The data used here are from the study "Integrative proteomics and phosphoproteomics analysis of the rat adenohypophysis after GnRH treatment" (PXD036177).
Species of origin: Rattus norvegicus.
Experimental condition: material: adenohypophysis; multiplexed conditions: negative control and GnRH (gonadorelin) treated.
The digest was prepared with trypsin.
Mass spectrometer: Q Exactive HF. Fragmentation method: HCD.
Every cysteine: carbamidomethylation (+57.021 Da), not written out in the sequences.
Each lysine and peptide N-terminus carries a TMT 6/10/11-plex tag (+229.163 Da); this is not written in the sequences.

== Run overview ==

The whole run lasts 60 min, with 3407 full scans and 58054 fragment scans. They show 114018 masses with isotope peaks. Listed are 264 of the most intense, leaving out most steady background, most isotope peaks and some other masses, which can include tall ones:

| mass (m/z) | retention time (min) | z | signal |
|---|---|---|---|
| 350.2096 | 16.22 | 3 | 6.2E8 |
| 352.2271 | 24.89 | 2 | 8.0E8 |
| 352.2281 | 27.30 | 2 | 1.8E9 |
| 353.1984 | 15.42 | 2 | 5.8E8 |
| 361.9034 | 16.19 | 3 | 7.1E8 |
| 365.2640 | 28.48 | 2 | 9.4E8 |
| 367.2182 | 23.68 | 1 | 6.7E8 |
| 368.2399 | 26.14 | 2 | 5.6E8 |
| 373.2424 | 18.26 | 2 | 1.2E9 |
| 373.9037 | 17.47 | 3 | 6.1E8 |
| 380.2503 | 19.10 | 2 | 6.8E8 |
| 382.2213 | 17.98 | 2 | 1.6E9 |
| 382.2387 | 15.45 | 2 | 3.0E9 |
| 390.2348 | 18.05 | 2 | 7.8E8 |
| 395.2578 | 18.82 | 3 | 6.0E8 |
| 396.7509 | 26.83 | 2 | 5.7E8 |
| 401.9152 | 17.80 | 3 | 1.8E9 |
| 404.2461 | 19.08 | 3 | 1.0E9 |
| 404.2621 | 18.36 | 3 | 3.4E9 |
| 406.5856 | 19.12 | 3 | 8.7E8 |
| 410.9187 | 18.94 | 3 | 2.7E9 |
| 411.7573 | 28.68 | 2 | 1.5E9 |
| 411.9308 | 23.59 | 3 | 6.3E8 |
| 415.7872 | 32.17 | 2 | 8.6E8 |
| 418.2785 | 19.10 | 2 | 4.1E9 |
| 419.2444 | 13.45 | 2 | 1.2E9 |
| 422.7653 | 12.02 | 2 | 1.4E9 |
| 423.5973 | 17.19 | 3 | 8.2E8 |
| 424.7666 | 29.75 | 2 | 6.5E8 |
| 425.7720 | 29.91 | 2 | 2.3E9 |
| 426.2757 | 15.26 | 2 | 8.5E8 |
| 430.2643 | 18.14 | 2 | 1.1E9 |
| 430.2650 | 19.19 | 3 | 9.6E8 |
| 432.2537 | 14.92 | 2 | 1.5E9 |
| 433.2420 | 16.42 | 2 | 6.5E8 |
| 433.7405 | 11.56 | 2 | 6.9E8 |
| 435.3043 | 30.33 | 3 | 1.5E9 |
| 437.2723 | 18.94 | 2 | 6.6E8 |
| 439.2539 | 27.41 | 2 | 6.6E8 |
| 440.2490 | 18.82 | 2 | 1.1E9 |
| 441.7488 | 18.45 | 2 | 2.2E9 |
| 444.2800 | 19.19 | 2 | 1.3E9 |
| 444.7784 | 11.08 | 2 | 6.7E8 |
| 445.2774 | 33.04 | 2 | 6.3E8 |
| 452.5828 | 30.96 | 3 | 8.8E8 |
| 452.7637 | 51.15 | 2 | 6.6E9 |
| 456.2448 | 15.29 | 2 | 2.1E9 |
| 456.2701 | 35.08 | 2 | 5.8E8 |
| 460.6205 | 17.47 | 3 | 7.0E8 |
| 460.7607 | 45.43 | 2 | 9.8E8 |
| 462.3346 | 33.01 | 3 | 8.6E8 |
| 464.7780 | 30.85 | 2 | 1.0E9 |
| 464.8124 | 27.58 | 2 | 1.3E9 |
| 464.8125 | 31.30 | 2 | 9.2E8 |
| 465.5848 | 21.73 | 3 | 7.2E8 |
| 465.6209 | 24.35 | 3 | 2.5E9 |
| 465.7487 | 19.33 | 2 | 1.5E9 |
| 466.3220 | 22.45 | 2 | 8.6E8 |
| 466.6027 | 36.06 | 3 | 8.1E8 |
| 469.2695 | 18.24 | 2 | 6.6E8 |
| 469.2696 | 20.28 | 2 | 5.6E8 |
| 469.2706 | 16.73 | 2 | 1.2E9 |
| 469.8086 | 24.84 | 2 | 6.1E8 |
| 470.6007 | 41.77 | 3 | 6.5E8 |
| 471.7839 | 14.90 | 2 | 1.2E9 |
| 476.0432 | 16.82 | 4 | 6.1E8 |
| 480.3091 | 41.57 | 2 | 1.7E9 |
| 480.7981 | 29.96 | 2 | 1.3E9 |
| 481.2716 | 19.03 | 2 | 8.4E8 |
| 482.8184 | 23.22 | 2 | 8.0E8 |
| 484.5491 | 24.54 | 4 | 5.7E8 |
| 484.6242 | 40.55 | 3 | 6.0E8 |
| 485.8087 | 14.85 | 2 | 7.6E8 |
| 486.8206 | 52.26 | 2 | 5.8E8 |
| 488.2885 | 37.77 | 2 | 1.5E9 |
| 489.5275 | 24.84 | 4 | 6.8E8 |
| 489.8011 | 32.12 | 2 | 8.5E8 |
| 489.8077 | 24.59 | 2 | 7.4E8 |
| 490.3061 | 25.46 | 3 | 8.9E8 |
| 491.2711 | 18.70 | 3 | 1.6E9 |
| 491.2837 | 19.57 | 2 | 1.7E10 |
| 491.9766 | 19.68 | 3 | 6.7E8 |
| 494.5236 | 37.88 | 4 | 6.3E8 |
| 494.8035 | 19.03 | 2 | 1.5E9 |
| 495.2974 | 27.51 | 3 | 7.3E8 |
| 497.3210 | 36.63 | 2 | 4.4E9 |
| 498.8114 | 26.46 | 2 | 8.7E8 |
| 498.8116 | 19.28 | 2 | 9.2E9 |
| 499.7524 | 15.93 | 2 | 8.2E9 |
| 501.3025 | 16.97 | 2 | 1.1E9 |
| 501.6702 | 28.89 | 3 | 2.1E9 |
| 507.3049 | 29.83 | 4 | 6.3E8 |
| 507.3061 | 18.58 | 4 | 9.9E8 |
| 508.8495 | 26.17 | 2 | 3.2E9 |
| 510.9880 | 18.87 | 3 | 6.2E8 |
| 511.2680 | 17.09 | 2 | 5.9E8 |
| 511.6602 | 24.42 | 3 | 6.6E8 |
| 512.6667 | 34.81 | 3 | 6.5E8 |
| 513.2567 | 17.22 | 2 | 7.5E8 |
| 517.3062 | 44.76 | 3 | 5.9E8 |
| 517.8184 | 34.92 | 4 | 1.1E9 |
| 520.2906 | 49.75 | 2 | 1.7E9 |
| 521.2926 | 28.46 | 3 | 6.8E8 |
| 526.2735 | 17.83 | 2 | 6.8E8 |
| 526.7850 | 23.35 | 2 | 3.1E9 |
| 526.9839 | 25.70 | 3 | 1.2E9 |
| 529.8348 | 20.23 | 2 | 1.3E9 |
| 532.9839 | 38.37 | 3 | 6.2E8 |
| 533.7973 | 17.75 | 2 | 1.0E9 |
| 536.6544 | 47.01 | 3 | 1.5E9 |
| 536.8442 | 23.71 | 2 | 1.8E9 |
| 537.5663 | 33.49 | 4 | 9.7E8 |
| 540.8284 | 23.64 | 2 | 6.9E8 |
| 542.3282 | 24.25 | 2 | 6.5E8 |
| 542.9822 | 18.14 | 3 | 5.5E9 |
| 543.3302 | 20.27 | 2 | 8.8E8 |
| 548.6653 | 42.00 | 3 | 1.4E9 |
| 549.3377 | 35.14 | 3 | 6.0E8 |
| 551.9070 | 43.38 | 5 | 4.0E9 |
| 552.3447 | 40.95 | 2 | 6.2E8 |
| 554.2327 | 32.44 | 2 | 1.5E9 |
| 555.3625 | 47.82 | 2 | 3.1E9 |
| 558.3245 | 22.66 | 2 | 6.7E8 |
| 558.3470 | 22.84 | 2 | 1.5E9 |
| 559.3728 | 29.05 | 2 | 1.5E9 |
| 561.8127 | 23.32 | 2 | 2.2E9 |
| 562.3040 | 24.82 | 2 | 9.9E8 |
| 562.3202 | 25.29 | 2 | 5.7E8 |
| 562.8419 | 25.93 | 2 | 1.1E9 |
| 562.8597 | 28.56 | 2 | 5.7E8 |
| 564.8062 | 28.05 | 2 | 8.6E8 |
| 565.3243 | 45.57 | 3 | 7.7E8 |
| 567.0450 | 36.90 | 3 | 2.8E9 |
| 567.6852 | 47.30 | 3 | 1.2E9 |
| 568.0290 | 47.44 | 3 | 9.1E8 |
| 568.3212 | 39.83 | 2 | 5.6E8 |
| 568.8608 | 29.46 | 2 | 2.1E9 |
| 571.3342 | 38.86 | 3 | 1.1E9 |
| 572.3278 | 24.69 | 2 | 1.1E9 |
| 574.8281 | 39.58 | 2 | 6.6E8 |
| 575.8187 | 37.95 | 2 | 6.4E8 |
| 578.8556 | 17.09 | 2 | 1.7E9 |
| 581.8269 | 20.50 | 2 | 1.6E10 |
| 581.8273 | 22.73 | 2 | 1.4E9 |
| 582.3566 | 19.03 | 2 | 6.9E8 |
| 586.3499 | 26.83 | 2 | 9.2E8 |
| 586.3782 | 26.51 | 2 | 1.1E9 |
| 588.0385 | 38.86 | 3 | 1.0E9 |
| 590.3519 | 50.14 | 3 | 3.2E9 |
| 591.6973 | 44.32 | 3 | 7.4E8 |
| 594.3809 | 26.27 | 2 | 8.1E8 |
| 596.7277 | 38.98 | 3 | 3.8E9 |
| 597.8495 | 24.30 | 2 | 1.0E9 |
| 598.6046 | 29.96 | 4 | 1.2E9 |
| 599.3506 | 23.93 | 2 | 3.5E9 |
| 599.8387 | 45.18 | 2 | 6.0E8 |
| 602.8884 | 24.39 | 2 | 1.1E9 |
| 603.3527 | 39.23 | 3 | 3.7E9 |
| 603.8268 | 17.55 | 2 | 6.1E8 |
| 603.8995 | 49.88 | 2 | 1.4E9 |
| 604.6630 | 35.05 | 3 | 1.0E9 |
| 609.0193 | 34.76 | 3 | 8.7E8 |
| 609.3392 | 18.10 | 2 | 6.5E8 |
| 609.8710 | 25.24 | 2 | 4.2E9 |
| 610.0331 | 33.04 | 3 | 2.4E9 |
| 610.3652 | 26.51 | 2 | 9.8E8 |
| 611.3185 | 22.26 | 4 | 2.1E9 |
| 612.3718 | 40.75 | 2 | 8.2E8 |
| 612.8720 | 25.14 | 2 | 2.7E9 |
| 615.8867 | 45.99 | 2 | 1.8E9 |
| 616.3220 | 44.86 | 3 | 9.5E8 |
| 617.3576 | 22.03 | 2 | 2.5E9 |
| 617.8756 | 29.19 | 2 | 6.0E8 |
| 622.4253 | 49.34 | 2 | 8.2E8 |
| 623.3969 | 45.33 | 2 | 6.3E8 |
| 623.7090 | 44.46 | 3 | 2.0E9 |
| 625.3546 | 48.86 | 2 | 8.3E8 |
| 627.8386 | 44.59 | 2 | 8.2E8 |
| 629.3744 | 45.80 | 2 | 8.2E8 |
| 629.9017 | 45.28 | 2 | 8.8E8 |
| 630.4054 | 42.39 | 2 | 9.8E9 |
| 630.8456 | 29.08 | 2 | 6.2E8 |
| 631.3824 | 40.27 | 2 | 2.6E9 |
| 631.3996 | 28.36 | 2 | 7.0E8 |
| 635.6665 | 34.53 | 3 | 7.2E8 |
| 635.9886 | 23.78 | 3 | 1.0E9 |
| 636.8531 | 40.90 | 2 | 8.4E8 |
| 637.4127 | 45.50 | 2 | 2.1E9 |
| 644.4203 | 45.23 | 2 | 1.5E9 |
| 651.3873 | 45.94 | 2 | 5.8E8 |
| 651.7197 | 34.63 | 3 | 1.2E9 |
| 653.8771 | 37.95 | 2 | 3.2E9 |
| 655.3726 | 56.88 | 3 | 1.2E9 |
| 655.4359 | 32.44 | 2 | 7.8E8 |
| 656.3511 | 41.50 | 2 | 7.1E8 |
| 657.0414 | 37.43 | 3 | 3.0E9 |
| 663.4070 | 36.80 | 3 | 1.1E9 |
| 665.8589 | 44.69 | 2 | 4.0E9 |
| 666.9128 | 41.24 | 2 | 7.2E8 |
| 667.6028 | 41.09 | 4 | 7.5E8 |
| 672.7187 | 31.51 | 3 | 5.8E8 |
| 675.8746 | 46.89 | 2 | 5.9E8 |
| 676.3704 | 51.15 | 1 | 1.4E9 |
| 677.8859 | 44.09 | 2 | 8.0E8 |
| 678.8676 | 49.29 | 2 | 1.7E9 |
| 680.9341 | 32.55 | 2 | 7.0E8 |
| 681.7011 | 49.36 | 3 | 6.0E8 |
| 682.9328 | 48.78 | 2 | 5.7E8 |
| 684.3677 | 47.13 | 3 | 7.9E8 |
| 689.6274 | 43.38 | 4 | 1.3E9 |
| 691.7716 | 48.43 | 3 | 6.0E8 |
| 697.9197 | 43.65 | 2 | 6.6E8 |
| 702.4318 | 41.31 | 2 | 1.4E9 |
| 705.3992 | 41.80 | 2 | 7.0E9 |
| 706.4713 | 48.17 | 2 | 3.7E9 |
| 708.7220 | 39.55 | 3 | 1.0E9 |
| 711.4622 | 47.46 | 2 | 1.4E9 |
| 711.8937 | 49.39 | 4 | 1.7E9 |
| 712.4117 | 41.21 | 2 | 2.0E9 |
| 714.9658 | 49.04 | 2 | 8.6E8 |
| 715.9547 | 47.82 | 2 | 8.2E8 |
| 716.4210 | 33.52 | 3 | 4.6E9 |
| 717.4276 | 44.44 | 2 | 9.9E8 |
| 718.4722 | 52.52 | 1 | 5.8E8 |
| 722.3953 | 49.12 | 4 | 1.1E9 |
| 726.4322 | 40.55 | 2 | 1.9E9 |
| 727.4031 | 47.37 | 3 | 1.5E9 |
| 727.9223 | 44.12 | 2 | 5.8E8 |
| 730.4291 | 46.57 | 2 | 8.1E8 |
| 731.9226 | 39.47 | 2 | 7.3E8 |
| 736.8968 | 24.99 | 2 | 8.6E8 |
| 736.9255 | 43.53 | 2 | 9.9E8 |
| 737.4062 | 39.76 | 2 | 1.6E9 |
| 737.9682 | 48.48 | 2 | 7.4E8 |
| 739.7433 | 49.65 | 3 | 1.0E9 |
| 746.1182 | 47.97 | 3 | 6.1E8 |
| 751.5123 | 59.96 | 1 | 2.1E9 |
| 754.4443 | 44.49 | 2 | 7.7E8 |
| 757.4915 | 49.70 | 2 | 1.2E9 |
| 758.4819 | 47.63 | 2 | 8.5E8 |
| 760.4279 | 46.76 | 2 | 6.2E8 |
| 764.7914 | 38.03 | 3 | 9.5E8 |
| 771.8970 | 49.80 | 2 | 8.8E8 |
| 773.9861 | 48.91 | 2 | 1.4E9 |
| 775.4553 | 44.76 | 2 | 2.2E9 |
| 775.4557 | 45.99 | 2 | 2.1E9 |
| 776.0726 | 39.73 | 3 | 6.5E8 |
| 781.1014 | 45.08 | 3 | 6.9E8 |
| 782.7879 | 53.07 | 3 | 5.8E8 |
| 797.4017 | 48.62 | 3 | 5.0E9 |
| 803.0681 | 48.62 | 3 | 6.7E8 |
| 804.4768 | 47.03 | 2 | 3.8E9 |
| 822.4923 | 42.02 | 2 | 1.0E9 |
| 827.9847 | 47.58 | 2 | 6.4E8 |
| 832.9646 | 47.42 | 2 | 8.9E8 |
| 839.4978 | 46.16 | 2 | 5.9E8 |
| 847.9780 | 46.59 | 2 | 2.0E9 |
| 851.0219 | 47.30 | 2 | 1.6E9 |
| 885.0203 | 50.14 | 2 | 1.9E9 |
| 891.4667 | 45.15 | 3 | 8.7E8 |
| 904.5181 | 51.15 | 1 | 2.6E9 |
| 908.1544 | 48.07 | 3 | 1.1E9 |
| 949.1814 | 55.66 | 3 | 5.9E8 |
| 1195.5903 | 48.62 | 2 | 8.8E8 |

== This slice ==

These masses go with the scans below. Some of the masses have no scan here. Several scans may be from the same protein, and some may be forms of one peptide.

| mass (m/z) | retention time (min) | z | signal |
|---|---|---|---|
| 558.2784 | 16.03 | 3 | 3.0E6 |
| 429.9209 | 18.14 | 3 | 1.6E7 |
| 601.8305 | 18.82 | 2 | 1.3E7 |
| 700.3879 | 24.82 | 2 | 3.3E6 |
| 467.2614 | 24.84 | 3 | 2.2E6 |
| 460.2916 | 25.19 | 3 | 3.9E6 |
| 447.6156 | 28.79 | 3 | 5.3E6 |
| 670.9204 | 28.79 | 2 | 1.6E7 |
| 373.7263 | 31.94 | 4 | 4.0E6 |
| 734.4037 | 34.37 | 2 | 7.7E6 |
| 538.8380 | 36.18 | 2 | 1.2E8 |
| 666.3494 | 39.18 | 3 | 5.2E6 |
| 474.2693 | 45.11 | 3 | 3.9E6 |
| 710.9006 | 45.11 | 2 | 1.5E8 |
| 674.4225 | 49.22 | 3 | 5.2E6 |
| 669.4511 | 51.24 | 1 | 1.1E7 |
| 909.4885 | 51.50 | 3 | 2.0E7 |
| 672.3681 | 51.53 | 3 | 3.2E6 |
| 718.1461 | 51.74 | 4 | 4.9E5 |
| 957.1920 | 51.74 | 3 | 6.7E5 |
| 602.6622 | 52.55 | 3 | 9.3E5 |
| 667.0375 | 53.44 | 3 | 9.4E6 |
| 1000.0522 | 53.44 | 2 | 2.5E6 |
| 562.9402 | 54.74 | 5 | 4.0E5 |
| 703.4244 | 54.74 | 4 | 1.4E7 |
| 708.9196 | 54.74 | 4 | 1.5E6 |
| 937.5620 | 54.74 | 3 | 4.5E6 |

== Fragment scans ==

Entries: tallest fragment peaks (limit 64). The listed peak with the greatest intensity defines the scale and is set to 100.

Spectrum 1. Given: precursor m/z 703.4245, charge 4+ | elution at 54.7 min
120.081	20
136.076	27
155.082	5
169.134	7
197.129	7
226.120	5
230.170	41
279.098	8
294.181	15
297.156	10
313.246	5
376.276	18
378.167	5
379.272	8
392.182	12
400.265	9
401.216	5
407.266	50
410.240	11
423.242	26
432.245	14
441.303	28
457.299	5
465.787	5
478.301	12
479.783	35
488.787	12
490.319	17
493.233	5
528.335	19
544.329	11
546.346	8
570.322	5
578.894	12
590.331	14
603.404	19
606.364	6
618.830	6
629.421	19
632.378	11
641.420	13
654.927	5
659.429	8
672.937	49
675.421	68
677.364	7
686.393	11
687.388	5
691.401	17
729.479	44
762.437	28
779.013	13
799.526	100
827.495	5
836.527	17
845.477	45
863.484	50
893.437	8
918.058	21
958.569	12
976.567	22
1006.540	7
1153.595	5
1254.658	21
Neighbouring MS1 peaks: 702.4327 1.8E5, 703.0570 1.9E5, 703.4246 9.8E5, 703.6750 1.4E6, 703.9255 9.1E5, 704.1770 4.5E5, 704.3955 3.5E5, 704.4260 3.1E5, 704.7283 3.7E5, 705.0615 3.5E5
Labelled peaks:
120.08	immonium F
136.08	immonium Y
169.13	PV-CO internal
197.13	PV internal
230.17	whole tag
279.10	YD internal
376.28	y_1+
378.17	YDV internal
392.18	IYD internal
400.27	y_5++
457.30	b_2+
490.32	y_2+
493.23	TIYD internal
528.34	STK-H2O internal
544.33	b_3+
546.35	STK internal
578.89	y_6++
603.40	y_3+
629.42	y_7++
659.43	LSTK internal
672.94	y_8++
691.40	b_4+
729.48	y_9++
762.44	b_5+
779.01	y_10++
799.53	y_5+
836.53	y_11++
845.48	b_6-H2O+
863.48	b_6+
918.06	y_12++
976.57	b_7+
1254.66	b_9+
Likeliest peptide: NLSFATIYDVLSTKPVLNK (prob. 99%)
Further peaks fit a co-eluting peptide: STLINSLFLTDLYPER (3+, m/z 704.39): y_3+ 401.22, y_5+ 677.36, y_7+ 893.44, y_9+ 1153.60

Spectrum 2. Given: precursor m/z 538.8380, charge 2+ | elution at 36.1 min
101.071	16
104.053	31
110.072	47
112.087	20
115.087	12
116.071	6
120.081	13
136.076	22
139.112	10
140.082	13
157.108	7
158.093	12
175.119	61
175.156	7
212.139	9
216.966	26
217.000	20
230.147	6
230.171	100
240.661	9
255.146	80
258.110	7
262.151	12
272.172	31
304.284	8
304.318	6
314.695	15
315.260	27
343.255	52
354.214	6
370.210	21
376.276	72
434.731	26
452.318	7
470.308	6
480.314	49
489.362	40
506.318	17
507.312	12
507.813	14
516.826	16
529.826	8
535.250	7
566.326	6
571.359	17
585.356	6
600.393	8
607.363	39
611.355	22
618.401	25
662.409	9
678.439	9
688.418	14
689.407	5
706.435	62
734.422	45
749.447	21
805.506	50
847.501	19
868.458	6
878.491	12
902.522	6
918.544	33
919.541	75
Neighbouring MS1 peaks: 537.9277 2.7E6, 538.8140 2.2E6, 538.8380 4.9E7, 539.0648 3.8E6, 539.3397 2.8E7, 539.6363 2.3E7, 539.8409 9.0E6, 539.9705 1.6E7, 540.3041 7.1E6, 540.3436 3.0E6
Labelled peaks:
112.09	immonium R-NH3
136.08	immonium Y
157.11	y_1-H2O+
158.09	y_1-NH3+
175.12	y_1+
230.17	whole tag
255.15	y_2-NH3+
272.17	y_2+
315.26	a_1+
343.26	b_1+
354.21	y_3-NH3+
470.31	y_4+
506.32	b_2+
571.36	y_5+
607.36	b_3+
678.44	a_4+
688.42	b_4-H2O+
706.44	b_4+
734.42	y_6+
805.51	b_5+
Likeliest peptide: LYTVVPR (prob. 99%)
Further peaks fit a co-eluting peptide: IHMQEMELK (3+, m/z 539.64): y_1+ 376.28, b_2+ 480.31, y_2+ 489.36, b_3+ 611.36, y_3+ 618.40, y_4+ 749.45, b_5+ 868.46, y_5+ 878.49

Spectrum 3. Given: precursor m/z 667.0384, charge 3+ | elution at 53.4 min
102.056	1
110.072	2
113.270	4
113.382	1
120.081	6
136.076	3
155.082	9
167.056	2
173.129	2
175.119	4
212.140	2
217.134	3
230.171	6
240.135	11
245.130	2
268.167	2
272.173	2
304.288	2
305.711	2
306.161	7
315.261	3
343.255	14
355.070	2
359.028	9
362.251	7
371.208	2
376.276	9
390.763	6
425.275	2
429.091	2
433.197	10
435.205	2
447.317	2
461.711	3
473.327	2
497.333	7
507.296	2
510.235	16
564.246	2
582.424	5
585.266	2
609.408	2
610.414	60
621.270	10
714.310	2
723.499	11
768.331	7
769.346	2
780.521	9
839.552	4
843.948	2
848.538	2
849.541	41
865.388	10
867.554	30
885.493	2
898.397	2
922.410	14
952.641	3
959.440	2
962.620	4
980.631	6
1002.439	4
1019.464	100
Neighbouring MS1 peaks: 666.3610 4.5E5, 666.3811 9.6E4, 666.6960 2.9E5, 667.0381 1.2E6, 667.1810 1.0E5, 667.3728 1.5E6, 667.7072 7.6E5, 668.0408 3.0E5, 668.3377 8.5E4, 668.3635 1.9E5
Labelled peaks:
102.06	immonium E
120.08	immonium F
155.08	PG internal
175.12	y_1+
217.13	PF-CO internal
230.17	whole tag
245.13	PF internal
268.17	PGL internal
306.16	y_2+
315.26	a_1+
343.26	b_1+
433.20	y_7++
435.21	y_3+
461.71	y_8++
497.33	b_3+
510.24	y_9++
564.25	y_4+
585.27	PGPFGE internal
610.41	b_4+
621.27	y_5+
723.50	b_5+
768.33	y_6+
780.52	b_6+
839.55	a_7+
849.54	b_7-H2O+
865.39	y_7+
867.55	b_7+
922.41	y_8+
952.64	a_8+
962.62	b_8-H2O+
980.63	b_8+
1002.44	y_9-NH3+
1019.46	y_9+
Likeliest peptide: LPGLIGSIPGPFGEEMR (prob. 99%)

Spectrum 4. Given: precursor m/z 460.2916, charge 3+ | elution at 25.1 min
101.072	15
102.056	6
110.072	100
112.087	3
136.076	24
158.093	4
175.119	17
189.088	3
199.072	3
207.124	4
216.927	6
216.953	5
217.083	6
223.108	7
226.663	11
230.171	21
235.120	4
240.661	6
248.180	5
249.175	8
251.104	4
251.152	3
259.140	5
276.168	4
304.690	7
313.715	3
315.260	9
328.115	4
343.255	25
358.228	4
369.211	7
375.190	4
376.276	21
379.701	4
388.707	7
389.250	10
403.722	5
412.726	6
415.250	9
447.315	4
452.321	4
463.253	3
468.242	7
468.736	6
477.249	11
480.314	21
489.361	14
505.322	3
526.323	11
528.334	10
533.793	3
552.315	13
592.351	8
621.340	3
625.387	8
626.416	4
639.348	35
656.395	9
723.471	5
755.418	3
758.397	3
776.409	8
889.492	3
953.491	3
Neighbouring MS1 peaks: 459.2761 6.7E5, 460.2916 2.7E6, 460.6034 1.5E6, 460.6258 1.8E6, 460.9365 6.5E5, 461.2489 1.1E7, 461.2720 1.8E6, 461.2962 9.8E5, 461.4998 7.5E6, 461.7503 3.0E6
Labelled peaks:
101.07	immonium Q
110.07	immonium H
230.17	whole tag
313.72	y_3++
376.28	y_1+
415.25	b_2+
489.36	y_2+
528.33	b_3+
626.42	y_3+
656.40	b_4+
723.47	y_4+
Likeliest peptide: NALQPHLK (prob. 80%) or LQANPHLK (prob. 20%)
Further peaks fit a co-eluting peptide: IHQESELHSYLTR (4+, m/z 461.25): y_1+ 175.12, y_2+ 276.17, y_3+ 389.25, b_2+ 480.31, y_4+ 552.32, y_5+ 639.35, y_6+ 776.41, y_7+ 889.49, b_6+ 953.49

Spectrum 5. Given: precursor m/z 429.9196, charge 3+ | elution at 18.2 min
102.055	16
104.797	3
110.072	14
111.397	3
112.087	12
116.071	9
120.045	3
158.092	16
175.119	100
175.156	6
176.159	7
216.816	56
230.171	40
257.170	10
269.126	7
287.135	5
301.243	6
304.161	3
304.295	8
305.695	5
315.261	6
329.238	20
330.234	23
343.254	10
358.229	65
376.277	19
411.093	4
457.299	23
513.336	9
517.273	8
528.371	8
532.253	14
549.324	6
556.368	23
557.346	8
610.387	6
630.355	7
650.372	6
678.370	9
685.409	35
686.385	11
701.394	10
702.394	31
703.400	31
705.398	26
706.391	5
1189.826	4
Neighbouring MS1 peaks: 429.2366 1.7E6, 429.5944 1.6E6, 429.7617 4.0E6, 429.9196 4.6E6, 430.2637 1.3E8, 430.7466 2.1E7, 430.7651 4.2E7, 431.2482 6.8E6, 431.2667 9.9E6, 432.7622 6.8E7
Labelled peaks:
102.06	immonium E
110.07	immonium H
230.17	whole tag
257.17	y_2++
301.24	a_1+
305.70	y_3++
329.24	b_1+
376.28	y_1+
513.34	y_2+
549.32	b_3+
610.39	y_3+
650.37	a_4+
678.37	b_4+
Likeliest peptide: VYGEPHK (prob. 90%)

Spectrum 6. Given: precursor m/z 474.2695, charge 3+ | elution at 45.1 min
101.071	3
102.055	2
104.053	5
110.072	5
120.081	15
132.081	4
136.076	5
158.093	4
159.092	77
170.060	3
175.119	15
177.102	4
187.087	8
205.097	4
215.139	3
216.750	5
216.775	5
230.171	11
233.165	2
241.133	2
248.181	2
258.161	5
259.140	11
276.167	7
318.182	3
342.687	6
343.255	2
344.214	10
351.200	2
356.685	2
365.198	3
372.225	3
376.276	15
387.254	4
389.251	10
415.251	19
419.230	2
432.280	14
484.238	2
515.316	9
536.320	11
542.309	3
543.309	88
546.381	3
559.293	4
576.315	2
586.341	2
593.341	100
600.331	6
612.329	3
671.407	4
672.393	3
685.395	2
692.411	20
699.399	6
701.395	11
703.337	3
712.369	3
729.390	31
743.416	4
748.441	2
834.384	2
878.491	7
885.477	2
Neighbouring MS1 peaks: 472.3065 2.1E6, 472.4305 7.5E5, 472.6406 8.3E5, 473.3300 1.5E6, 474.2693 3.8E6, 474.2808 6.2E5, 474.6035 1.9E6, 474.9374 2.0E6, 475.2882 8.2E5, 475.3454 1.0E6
Labelled peaks:
101.07	immonium Q
120.08	immonium F
158.09	y_1-NH3+
159.09	immonium W
175.12	y_1+
177.10	GF-CO internal
205.10	GF internal
215.14	IT internal
230.17	whole tag
259.14	y_2-NH3+
276.17	y_2+
318.18	GFI internal
344.21	b_1+
372.23	y_3-NH3+
387.25	a_2+
389.25	y_3+
415.25	b_2+
419.23	GFIT internal
515.32	a_3+
536.32	y_4+
543.31	b_3+
576.32	y_5-NH3+
593.34	y_5+
692.41	y_6+
701.40	a_4+
712.37	b_4-NH3+
729.39	b_4+
878.49	y_7+
885.48	b_6+
Likeliest peptide: NAQWVGFITR (prob. 99%)

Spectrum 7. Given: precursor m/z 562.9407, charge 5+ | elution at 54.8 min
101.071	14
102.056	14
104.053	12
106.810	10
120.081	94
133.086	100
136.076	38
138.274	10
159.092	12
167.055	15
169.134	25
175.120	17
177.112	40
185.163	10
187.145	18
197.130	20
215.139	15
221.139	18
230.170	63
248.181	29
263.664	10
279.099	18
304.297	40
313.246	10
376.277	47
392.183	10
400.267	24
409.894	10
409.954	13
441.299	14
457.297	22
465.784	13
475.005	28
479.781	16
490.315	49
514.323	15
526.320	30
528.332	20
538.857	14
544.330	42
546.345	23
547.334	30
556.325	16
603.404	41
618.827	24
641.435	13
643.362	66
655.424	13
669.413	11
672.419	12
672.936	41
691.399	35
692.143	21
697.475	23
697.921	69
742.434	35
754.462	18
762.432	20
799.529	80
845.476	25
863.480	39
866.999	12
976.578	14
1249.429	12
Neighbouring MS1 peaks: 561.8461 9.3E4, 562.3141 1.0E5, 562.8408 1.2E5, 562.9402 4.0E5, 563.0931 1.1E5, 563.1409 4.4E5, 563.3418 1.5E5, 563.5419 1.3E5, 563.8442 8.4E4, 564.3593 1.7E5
Same neutral mass as scan 1, at another charge and at about the same time. The peaks in common include scan 1's b_6+, b_7+, y_1+, y_2+, y_3+, y_5+, y_5++ and y_8++.
Labelled peaks:
120.08	immonium F
136.08	immonium Y
230.17	whole tag
376.28	y_1+
392.18	IYD internal
400.27	y_5++
457.30	b_2+
490.32	y_2+
526.32	b_3-H2O+
528.33	STK-H2O internal
544.33	b_3+
546.35	STK internal
603.40	y_3+
672.94	y_8++
691.40	b_4+
762.43	b_5+
799.53	y_5+
845.48	b_6-H2O+
863.48	b_6+
976.58	b_7+
Likeliest peptide: NLSFATIYDVLSTKPVLNK (prob. 99%)

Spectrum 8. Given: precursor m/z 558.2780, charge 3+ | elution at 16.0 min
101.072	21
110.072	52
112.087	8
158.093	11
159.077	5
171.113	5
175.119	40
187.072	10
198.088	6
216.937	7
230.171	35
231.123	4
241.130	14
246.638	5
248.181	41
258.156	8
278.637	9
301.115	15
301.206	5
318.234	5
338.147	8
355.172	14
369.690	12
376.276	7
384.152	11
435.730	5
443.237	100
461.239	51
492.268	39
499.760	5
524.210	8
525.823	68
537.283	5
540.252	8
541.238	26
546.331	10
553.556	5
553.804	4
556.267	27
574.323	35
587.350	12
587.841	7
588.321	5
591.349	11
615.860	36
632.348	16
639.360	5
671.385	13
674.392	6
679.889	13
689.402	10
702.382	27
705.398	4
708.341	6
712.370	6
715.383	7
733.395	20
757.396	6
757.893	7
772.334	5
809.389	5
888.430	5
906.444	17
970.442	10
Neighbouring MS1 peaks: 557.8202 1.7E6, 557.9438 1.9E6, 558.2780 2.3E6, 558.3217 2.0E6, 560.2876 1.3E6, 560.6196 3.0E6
Labelled peaks:
101.07	immonium Q
110.07	immonium H
112.09	immonium R-NH3
158.09	y_1-NH3+
175.12	y_1+
230.17	whole tag
246.64	y_4-CH4SO++
258.16	y_2-CH4SO+
278.64	y_4++
301.21	b_1+
461.24	b_2+
492.27	y_4-CH4SO+
541.24	y_9-NH3++
546.33	a_3+
556.27	y_4+
574.32	b_3+
702.38	b_4+
708.34	y_6-CH4SO+
772.33	y_6+
809.39	y_7-CH4SO+
906.44	y_8-CH4SO+
970.44	y_8+
Likeliest peptide: ACLQPTTDPHM[+15.9949]R selected as M+1 (prob. 80%) or ACLQPTTDP[+15.9949]HMR selected as M+1 (prob. 15%)

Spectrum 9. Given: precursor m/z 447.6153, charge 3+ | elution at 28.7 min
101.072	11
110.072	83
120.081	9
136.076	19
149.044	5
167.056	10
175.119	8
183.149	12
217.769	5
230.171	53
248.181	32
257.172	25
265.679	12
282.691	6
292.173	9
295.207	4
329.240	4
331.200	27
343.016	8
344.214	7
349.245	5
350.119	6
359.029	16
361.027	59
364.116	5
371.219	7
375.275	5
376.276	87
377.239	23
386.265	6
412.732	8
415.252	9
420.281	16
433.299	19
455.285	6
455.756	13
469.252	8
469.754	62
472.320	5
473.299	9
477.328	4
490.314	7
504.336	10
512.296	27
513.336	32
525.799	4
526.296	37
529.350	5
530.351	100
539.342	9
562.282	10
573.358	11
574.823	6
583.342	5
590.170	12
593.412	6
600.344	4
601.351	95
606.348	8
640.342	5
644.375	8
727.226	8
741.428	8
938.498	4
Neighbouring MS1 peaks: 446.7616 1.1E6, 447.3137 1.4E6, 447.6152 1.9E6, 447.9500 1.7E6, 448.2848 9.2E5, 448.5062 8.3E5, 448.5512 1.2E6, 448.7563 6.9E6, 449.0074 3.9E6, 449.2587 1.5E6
Labelled peaks:
101.07	immonium Q
230.17	whole tag
265.68	y_3++
329.24	b_1+
376.28	y_1+
386.27	b_2+
433.30	y_2+
455.29	b_3-H2O+
473.30	b_3+
530.35	y_3+
573.36	a_4+
583.34	b_4-H2O+
601.35	b_4+
Likeliest peptide: VGSQPLPGK (prob. 99%)

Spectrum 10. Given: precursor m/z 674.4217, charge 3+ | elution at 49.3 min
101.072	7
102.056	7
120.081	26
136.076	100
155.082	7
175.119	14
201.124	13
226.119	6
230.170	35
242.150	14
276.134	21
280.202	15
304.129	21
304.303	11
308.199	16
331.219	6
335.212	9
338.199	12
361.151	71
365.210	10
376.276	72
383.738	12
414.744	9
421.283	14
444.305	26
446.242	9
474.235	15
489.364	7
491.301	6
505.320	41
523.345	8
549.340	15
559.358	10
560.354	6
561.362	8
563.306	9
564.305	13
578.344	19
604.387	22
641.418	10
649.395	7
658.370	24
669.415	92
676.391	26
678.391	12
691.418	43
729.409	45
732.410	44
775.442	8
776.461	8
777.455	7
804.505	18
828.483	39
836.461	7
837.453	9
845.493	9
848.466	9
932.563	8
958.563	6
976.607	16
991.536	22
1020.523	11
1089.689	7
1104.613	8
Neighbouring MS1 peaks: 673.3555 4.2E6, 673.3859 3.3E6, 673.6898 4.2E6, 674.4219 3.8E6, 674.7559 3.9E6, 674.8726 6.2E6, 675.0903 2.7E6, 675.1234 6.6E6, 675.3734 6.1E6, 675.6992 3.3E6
Labelled peaks:
101.07	immonium Q
102.06	immonium E
230.17	whole tag
308.20	PPI internal
331.22	b_1+
376.28	y_1+
421.28	PPIL internal
444.31	b_2+
505.32	y_2+
523.35	b_3-H2O+
549.34	PPILQ internal
604.39	y_3+
641.42	a_4+
669.42	b_4+
691.42	y_4+
804.51	y_5+
932.56	y_6+
976.61	b_7+
1089.69	b_8+
Likeliest peptide: TIPQPPILQLSVEK (prob. 99%)

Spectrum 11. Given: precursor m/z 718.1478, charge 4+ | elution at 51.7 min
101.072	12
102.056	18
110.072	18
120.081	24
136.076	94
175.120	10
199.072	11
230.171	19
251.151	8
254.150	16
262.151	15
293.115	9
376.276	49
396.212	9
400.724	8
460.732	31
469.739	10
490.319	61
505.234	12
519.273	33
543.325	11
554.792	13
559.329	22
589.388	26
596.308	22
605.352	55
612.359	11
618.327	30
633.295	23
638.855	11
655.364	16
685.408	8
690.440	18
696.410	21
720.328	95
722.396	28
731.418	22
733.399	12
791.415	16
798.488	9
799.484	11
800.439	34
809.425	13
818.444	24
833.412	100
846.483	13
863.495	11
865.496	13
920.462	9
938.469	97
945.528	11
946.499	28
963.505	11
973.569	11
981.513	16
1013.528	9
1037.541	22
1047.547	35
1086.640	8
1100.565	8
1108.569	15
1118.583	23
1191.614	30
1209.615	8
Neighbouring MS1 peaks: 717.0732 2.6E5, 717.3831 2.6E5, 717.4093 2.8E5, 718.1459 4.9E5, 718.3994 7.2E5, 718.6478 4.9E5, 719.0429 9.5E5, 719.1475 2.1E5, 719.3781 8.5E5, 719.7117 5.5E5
Labelled peaks:
101.07	immonium Q
102.06	immonium E
110.07	immonium H
120.08	immonium F
136.08	immonium Y
230.17	whole tag
376.28	y_1+
490.32	y_2+
589.39	y_3+
612.36	y_8++
618.33	b_4+
731.42	b_5+
800.44	b_6-H2O+
818.44	b_6+
863.50	y_12++
963.51	b_7-H2O+
973.57	y_6+
981.51	b_7+
1086.64	y_7+
Likeliest peptide: TESALSYYEFLLHIQQQVNK (prob. 99%)

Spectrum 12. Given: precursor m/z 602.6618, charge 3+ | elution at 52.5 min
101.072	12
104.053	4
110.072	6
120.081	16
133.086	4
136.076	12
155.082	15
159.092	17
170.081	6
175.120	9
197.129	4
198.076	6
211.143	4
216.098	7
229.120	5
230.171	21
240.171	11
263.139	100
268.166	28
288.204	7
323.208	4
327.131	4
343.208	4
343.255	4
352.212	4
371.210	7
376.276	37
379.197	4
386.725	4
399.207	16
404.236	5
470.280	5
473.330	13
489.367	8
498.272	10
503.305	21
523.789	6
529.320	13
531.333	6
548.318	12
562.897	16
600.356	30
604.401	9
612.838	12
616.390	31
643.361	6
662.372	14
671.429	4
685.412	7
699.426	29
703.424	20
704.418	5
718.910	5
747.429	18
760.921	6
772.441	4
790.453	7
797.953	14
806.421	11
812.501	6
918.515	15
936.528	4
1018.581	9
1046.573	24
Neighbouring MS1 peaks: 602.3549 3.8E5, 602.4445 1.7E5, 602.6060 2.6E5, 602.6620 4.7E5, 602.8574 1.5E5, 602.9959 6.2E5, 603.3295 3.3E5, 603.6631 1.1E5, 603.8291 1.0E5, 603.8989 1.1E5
Labelled peaks:
101.07	immonium Q
104.05	immonium M
120.08	immonium F
230.17	whole tag
263.14	y_2+
268.17	PGL internal
399.21	PGLM internal
404.24	b_2+
503.31	b_3+
616.39	b_4+
685.41	b_5-H2O+
703.42	b_5+
772.44	b_6-H2O+
790.45	b_6+
918.52	b_7+
1018.58	a_8+
1046.57	b_8+
Likeliest peptide: SSVLSSQQPGLMVPF (prob. 99%)

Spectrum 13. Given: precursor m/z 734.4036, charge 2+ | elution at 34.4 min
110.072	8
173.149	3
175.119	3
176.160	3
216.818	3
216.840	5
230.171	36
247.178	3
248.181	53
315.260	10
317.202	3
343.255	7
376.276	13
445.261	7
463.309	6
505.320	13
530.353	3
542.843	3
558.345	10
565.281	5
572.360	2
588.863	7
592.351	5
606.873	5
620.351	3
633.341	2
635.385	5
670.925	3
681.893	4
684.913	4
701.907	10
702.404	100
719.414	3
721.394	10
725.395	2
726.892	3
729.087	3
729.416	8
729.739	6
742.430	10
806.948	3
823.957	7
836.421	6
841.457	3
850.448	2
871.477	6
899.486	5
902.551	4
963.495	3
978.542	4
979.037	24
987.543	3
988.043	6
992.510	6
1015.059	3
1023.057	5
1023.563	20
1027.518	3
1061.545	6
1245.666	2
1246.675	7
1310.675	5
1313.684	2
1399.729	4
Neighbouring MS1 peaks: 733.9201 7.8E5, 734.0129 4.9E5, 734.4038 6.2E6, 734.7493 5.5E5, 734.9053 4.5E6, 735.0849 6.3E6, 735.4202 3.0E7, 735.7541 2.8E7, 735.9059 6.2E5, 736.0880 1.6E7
Labelled peaks:
230.17	whole tag
315.26	a_1+
343.26	b_1+
376.28	y_1+
505.32	y_2+
620.35	y_3+
702.40	p-CH4SO++
719.41	y_4+
725.40	p-H2O++
850.45	y_5+
899.49	b_6-CH4SO+
963.50	b_6+
Likeliest peptide: IM[+15.9949]QMVDEK (prob. 75%) or IMQM[+15.9949]VDEK (prob. 10%)

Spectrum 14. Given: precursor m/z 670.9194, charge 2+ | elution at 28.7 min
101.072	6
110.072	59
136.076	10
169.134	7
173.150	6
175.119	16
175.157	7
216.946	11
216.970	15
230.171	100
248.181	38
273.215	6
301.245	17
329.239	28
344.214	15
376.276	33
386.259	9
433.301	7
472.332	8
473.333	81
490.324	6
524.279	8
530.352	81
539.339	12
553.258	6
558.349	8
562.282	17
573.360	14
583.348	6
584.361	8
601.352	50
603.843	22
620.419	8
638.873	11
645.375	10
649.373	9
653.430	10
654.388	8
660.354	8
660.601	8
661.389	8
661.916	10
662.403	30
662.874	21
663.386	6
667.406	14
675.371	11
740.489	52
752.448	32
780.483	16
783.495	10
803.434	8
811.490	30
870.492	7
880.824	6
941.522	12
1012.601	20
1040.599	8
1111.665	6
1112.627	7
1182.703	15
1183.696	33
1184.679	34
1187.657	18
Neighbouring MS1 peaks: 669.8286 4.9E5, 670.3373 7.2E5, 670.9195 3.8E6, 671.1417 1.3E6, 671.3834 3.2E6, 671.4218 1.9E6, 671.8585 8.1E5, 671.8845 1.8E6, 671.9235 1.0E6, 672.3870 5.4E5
Same neutral mass as scan 9, in a different charge state and at about the same time. Recurring here: that scan's b_1+, b_2+, b_4+, y_1+, y_2+ and y_3+.
Labelled peaks:
101.07	immonium Q
230.17	whole tag
301.25	a_1+
329.24	b_1+
376.28	y_1+
386.26	b_2+
433.30	y_2+
530.35	y_3+
573.36	a_4+
583.35	b_4-H2O+
601.35	b_4+
661.92	p-H2O++
662.40	p-NH3++
740.49	y_5+
783.50	a_6+
811.49	b_6+
1012.60	y_8+
Likeliest peptide: VGSQPLPGK (prob. 99%)

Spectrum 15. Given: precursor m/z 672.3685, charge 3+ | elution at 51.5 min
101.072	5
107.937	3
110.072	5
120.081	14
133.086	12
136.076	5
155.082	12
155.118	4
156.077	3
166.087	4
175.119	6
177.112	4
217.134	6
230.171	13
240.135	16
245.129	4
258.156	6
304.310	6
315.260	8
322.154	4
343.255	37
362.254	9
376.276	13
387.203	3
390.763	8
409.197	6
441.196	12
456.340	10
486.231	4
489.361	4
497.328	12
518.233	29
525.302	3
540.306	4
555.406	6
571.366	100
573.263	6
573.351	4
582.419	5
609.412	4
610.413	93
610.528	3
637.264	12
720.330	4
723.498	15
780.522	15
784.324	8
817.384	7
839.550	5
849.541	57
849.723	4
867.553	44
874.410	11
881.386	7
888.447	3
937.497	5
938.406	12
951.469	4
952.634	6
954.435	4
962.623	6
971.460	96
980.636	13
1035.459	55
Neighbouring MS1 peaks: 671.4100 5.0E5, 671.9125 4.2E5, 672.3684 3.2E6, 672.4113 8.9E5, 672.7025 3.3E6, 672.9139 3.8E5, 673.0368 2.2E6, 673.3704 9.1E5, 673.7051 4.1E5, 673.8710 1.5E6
Against scan 3, this peptide measures about 15.99 Da heavier. The peaks in common include that scan's b_1+, b_3+, b_4+, b_5+, b_6+, b_7+, b_8+ and y_1+. Shifted by that mass, divided by the ion's charge: scan 3's y_2+ to 322.15, y_5+ to 637.26, y_6+ to 784.32, y_7+ to 881.39, y_7++ to 441.20.
Labelled peaks:
120.08	immonium F
155.08	PG internal
175.12	y_1+
217.13	PF-CO internal
230.17	whole tag
245.13	PF internal
258.16	y_2-CH4SO+
315.26	a_1+
322.15	y_2+
343.26	b_1+
409.20	y_7-CH4SO++
441.20	y_7++
486.23	y_9-CH4SO++
497.33	b_3+
518.23	y_9++
525.30	PGLIGS internal
573.26	y_5-CH4SO+
582.42	a_4+
610.41	b_4+
637.26	y_5+
720.33	y_6-CH4SO+
723.50	b_5+
780.52	b_6+
784.32	y_6+
817.38	y_7-CH4SO+
849.54	b_7-H2O+
867.55	b_7+
874.41	y_8-CH4SO+
881.39	y_7+
938.41	y_8+
962.62	b_8-H2O+
971.46	y_9-CH4SO+
980.64	b_8+
1035.46	y_9+
Likeliest peptide: LPGLIGSIPGPFGEEM[+15.9949]R (prob. 99%)

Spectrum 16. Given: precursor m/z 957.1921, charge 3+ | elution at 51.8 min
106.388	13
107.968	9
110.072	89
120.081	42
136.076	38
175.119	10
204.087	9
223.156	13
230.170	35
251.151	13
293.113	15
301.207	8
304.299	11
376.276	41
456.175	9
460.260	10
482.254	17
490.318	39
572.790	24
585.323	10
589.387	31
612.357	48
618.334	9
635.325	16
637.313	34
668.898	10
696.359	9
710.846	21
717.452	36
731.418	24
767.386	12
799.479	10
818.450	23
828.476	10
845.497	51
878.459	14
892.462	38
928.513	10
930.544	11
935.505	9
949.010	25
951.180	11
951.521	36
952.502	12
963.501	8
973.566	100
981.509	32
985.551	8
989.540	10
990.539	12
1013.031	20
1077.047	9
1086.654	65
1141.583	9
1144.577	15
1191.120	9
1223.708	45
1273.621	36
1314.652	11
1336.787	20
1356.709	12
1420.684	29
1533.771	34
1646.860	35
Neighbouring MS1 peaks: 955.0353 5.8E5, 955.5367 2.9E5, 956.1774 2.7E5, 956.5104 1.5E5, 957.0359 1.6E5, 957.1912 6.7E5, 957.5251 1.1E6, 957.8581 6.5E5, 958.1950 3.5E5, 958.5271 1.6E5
Same neutral mass as scan 11, in a different charge state and at about the same time. Recurring here: scan 11's b_6+, b_7+, y_1+, y_2+, y_3+, y_6+, y_7+ and y_8++.
Labelled peaks:
110.07	immonium H
120.08	immonium F
136.08	immonium Y
223.16	LH-CO internal
230.17	whole tag
251.15	LH internal
293.11	YE internal
376.28	y_1+
456.18	YYE internal
460.26	b_2+
490.32	y_2+
589.39	y_3+
612.36	y_8++
618.33	b_4+
668.90	y_9++
717.45	y_4+
731.42	b_5+
818.45	b_6+
828.48	y_5-NH3+
845.50	y_5+
892.46	b_13++
949.01	b_14++
951.18	p-H2O+++
951.52	p-NH3+++
963.50	b_7-H2O+
973.57	y_6+
981.51	b_7+
1013.03	b_15++
1077.05	b_16++
1086.65	y_7+
1144.58	b_8+
1223.71	y_8+
1273.62	b_9+
1336.79	y_9+
1420.68	b_10+
1533.77	b_11+
1646.86	b_12+
Likeliest peptide: TESALSYYEFLLHIQQQVNK (prob. 99%)

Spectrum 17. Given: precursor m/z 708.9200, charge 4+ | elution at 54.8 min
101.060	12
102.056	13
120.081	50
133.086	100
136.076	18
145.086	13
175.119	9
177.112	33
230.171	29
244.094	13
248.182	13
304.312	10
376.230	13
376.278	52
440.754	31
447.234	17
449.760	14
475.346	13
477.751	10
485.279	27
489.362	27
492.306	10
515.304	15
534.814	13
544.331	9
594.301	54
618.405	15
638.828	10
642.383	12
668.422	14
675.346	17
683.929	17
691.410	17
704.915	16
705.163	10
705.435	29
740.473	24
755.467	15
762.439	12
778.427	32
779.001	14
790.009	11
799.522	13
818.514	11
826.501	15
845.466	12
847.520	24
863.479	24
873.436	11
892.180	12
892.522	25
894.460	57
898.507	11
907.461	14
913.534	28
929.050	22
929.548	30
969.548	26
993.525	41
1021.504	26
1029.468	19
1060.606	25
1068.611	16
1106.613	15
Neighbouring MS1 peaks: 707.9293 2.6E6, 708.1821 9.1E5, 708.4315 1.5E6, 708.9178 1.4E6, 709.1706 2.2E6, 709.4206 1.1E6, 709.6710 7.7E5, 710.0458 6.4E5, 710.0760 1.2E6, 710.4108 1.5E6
Labelled peaks: no ion series assigned
Likeliest peptide: no reliable match

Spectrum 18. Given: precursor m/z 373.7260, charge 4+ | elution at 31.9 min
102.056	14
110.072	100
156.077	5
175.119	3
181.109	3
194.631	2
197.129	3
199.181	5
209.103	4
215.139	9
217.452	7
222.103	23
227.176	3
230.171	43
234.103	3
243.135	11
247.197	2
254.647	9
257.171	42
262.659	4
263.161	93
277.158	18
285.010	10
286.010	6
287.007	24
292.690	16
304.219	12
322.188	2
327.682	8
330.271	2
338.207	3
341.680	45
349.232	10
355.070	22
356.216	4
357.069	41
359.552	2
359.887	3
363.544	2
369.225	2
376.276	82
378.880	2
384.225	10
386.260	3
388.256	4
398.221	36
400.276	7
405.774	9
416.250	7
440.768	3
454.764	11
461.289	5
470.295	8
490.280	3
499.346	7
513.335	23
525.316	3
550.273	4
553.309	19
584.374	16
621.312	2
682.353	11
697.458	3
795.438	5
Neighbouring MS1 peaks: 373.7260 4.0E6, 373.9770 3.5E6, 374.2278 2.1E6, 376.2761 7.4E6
Labelled peaks:
102.06	immonium E
110.07	immonium H
181.11	AH-CO internal
199.18	LL-CO internal
209.10	AH internal
215.14	EL-CO internal
227.18	LL internal
230.17	whole tag
243.14	EL internal
257.17	y_2++
277.16	b_2++
292.69	y_3++
322.19	LAH internal
338.21	ELL-H2O internal
341.68	b_3++
349.23	y_4++
356.22	ELL internal
359.55	y_7+++
359.89	y_7+++ M+1
369.23	p-H2O++++
376.28	y_1+
388.26	a_1+
398.22	b_4++
405.77	y_5++
416.25	b_1+
454.76	b_5++
461.29	y_6-H2O++
470.30	y_6++
490.28	b_6++
513.34	y_2+
525.32	a_2+
553.31	b_2+
584.37	y_3+
682.35	b_3+
697.46	y_4+
795.44	b_4+
Likeliest peptide: WHELLAHK (prob. 99%)

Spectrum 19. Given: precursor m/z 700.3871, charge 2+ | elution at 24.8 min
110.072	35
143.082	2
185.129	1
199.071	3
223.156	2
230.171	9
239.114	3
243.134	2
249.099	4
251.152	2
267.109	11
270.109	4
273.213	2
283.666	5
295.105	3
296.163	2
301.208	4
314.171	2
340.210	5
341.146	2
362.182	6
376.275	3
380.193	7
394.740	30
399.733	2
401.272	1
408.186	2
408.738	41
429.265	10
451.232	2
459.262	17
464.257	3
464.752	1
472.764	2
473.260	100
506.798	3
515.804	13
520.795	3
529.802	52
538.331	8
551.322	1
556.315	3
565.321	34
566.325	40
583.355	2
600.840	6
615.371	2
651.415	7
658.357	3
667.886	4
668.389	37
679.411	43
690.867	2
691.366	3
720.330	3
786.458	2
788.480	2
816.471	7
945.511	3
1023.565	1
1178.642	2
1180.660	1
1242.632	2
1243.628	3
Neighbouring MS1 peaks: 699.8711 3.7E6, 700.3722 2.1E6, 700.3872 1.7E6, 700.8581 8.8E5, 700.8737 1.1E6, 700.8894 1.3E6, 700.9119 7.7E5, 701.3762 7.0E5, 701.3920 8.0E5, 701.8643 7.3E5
Labelled peaks:
230.17	whole tag
376.28	y_1+
668.39	p-CH4SO++
1023.57	y_7+
Likeliest peptide: M[+15.9949]GIAEYNK (prob. 90%)

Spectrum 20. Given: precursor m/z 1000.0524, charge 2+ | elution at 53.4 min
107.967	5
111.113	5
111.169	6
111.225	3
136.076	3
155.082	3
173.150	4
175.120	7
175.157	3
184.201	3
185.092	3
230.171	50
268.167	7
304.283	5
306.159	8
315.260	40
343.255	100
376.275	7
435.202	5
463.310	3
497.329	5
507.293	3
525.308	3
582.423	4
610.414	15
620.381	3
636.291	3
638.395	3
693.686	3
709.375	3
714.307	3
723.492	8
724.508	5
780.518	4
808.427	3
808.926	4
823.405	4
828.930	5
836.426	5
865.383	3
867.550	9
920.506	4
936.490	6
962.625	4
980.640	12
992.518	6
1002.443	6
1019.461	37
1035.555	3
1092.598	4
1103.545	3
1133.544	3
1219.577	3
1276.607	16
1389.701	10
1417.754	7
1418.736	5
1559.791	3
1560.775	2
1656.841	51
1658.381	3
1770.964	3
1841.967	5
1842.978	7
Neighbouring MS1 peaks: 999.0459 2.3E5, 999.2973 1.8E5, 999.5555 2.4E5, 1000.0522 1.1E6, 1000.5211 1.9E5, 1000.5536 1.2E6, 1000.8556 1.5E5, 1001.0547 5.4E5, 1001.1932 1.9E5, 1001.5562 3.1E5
Same neutral mass as scan 3, at another charge and at about the same time. Recurring here: that scan's b_6+, b_7+, b_8+, y_1+, y_2+, y_3+, y_7+ and y_9+.
Labelled peaks:
155.08	PG internal
175.12	y_1+
230.17	whole tag
268.17	PGL internal
306.16	y_2+
315.26	a_1+
343.26	b_1+
435.20	y_3+
497.33	b_3+
610.41	b_4+
723.49	b_5+
780.52	b_6+
828.93	y_16++
865.38	y_7+
867.55	b_7+
962.63	b_8-H2O+
980.64	b_8+
1002.44	y_9-NH3+
1019.46	y_9+
1219.58	y_11+
1276.61	y_12+
1559.79	y_15+
1656.84	y_16+
Likeliest peptide: LPGLIGSIPGPFGEEMR (prob. 99%)

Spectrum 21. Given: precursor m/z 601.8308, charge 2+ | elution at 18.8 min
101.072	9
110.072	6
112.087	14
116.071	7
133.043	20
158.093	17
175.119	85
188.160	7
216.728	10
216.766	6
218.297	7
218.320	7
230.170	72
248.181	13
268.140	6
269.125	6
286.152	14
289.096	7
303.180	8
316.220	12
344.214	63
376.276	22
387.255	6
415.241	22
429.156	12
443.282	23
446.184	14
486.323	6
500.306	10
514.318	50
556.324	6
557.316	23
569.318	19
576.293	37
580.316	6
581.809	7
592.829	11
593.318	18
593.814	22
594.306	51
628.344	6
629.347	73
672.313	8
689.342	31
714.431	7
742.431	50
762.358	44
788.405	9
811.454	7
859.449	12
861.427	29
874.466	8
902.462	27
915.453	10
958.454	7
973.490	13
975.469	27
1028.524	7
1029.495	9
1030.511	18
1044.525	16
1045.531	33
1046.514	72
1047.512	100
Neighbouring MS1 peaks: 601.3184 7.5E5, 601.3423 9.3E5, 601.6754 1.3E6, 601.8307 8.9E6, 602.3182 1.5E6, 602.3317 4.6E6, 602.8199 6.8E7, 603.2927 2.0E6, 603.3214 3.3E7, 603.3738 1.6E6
Labelled peaks:
112.09	immonium R-NH3
133.04	immonium C(cam)
158.09	y_1-NH3+
175.12	y_1+
230.17	whole tag
316.22	a_1+
344.21	b_1+
387.26	a_2+
486.32	a_3+
514.32	b_3+
592.83	p-H2O++
593.32	p-NH3++
593.81	p-NH3++ M+1
672.31	y_6-NH3+
689.34	y_6+
788.41	y_7+
859.45	y_8+
915.45	b_7+
1028.52	b_8+
Likeliest peptide: NAVPSCGLR (prob. 99%)

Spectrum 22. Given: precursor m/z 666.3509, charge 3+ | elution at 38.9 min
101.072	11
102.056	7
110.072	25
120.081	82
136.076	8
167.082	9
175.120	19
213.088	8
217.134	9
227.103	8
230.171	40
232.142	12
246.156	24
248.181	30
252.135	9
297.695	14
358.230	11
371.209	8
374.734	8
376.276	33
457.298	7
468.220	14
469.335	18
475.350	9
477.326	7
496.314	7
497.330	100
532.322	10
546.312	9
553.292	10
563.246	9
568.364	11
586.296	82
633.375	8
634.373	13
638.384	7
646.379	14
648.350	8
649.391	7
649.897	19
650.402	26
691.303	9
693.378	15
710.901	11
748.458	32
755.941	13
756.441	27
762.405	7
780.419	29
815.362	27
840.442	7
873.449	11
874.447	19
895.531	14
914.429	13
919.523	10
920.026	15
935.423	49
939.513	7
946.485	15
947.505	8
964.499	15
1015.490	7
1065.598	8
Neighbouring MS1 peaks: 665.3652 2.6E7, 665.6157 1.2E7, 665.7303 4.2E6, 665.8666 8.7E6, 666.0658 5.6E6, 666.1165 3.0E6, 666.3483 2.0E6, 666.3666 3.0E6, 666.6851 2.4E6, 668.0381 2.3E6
Labelled peaks:
101.07	immonium Q
120.08	immonium F
175.12	y_1+
230.17	whole tag
246.16	y_2+
252.14	PPG internal
469.34	a_3+
497.33	b_3+
586.30	y_5+
748.46	b_6+
815.36	y_7+
895.53	b_7+
914.43	y_8+
1015.49	y_9+
1065.60	b_9-H2O+
Likeliest peptide: GPLPPGFSTVNDPQDAR (prob. 99%)

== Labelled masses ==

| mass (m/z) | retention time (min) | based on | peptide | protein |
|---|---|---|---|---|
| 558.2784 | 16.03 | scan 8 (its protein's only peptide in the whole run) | ACLQPTTDPHM[+15.9949]R selected as M+1 (site uncertain) | Dnaaf5 (rests on one peptide) |
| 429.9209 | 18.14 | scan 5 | VYGEPHK | Sec24a |
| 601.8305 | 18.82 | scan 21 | NAVPSCGLR | Ntpcr |
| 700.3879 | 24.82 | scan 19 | M[+15.9949]GIAEYNK | Iars1 |
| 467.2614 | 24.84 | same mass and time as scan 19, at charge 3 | M[+15.9949]GIAEYNK | Iars1 |
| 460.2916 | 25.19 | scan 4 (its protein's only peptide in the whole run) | NALQPHLK (uncertain) | Dnaaf5, if the peptide is right (rests on one peptide) |
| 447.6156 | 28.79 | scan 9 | VGSQPLPGK | Ntpcr |
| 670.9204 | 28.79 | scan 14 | VGSQPLPGK | Ntpcr |
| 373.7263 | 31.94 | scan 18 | WHELLAHK | Asah1 |
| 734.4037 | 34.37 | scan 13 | IM[+15.9949]QMVDEK (site uncertain) | Asah1 |
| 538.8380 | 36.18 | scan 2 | LYTVVPR | Iars1 |
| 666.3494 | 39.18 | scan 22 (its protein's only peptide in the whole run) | GPLPPGFSTVNDPQDAR | Mvb12a (rests on one peptide) |
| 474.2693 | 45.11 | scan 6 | NAQWVGFITR | Asah1 |
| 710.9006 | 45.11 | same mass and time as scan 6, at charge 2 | NAQWVGFITR | Asah1 |
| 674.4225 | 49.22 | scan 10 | TIPQPPILQLSVEK | Sec24a |
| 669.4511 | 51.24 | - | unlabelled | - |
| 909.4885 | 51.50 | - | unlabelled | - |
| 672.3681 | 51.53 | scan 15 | LPGLIGSIPGPFGEEM[+15.9949]R | Asah1 |
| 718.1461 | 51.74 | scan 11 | TESALSYYEFLLHIQQQVNK | Sec24a |
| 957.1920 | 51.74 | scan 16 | TESALSYYEFLLHIQQQVNK | Sec24a |
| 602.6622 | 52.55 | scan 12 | SSVLSSQQPGLMVPF | Sec24a |
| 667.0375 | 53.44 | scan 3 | LPGLIGSIPGPFGEEMR | Asah1 |
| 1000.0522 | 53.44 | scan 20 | LPGLIGSIPGPFGEEMR | Asah1 |
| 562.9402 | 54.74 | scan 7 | NLSFATIYDVLSTKPVLNK | Asah1 |
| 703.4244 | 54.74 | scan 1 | NLSFATIYDVLSTKPVLNK | Asah1 |
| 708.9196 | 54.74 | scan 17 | unlabelled | - |
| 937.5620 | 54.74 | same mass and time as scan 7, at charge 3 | NLSFATIYDVLSTKPVLNK | Asah1 |

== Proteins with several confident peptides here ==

- Scans 1, 3, 6, 7, 13, 15, 18 and 20: 5 peptides of Acid ceramidase (Asah1, Q6P7S1). These scans cover residues 61-68, 92-116, 244-253 and 347-365 of its 394 residues.
- Scans 2 and 19: 2 peptides of Isoleucine--tRNA ligase, cytoplasmic (Iars1, F1LS86). These scans cover residues 111-118 and 716-722 of its 1262 residues.
- Scans 5, 10, 11, 12 and 16: 4 peptides of SEC24 homolog A, COPII coat complex component (Sec24a, D3ZZA8). These scans cover residues 469-475, 876-890, 960-973 and 1070-1089 of its 1089 residues.
- Scans 9, 14 and 21: 2 peptides of Nucleoside-triphosphatase, cancer-related (Ntpcr, A0A8I6GIM3). These scans cover residues 126-134 and 159-167 of its 251 residues.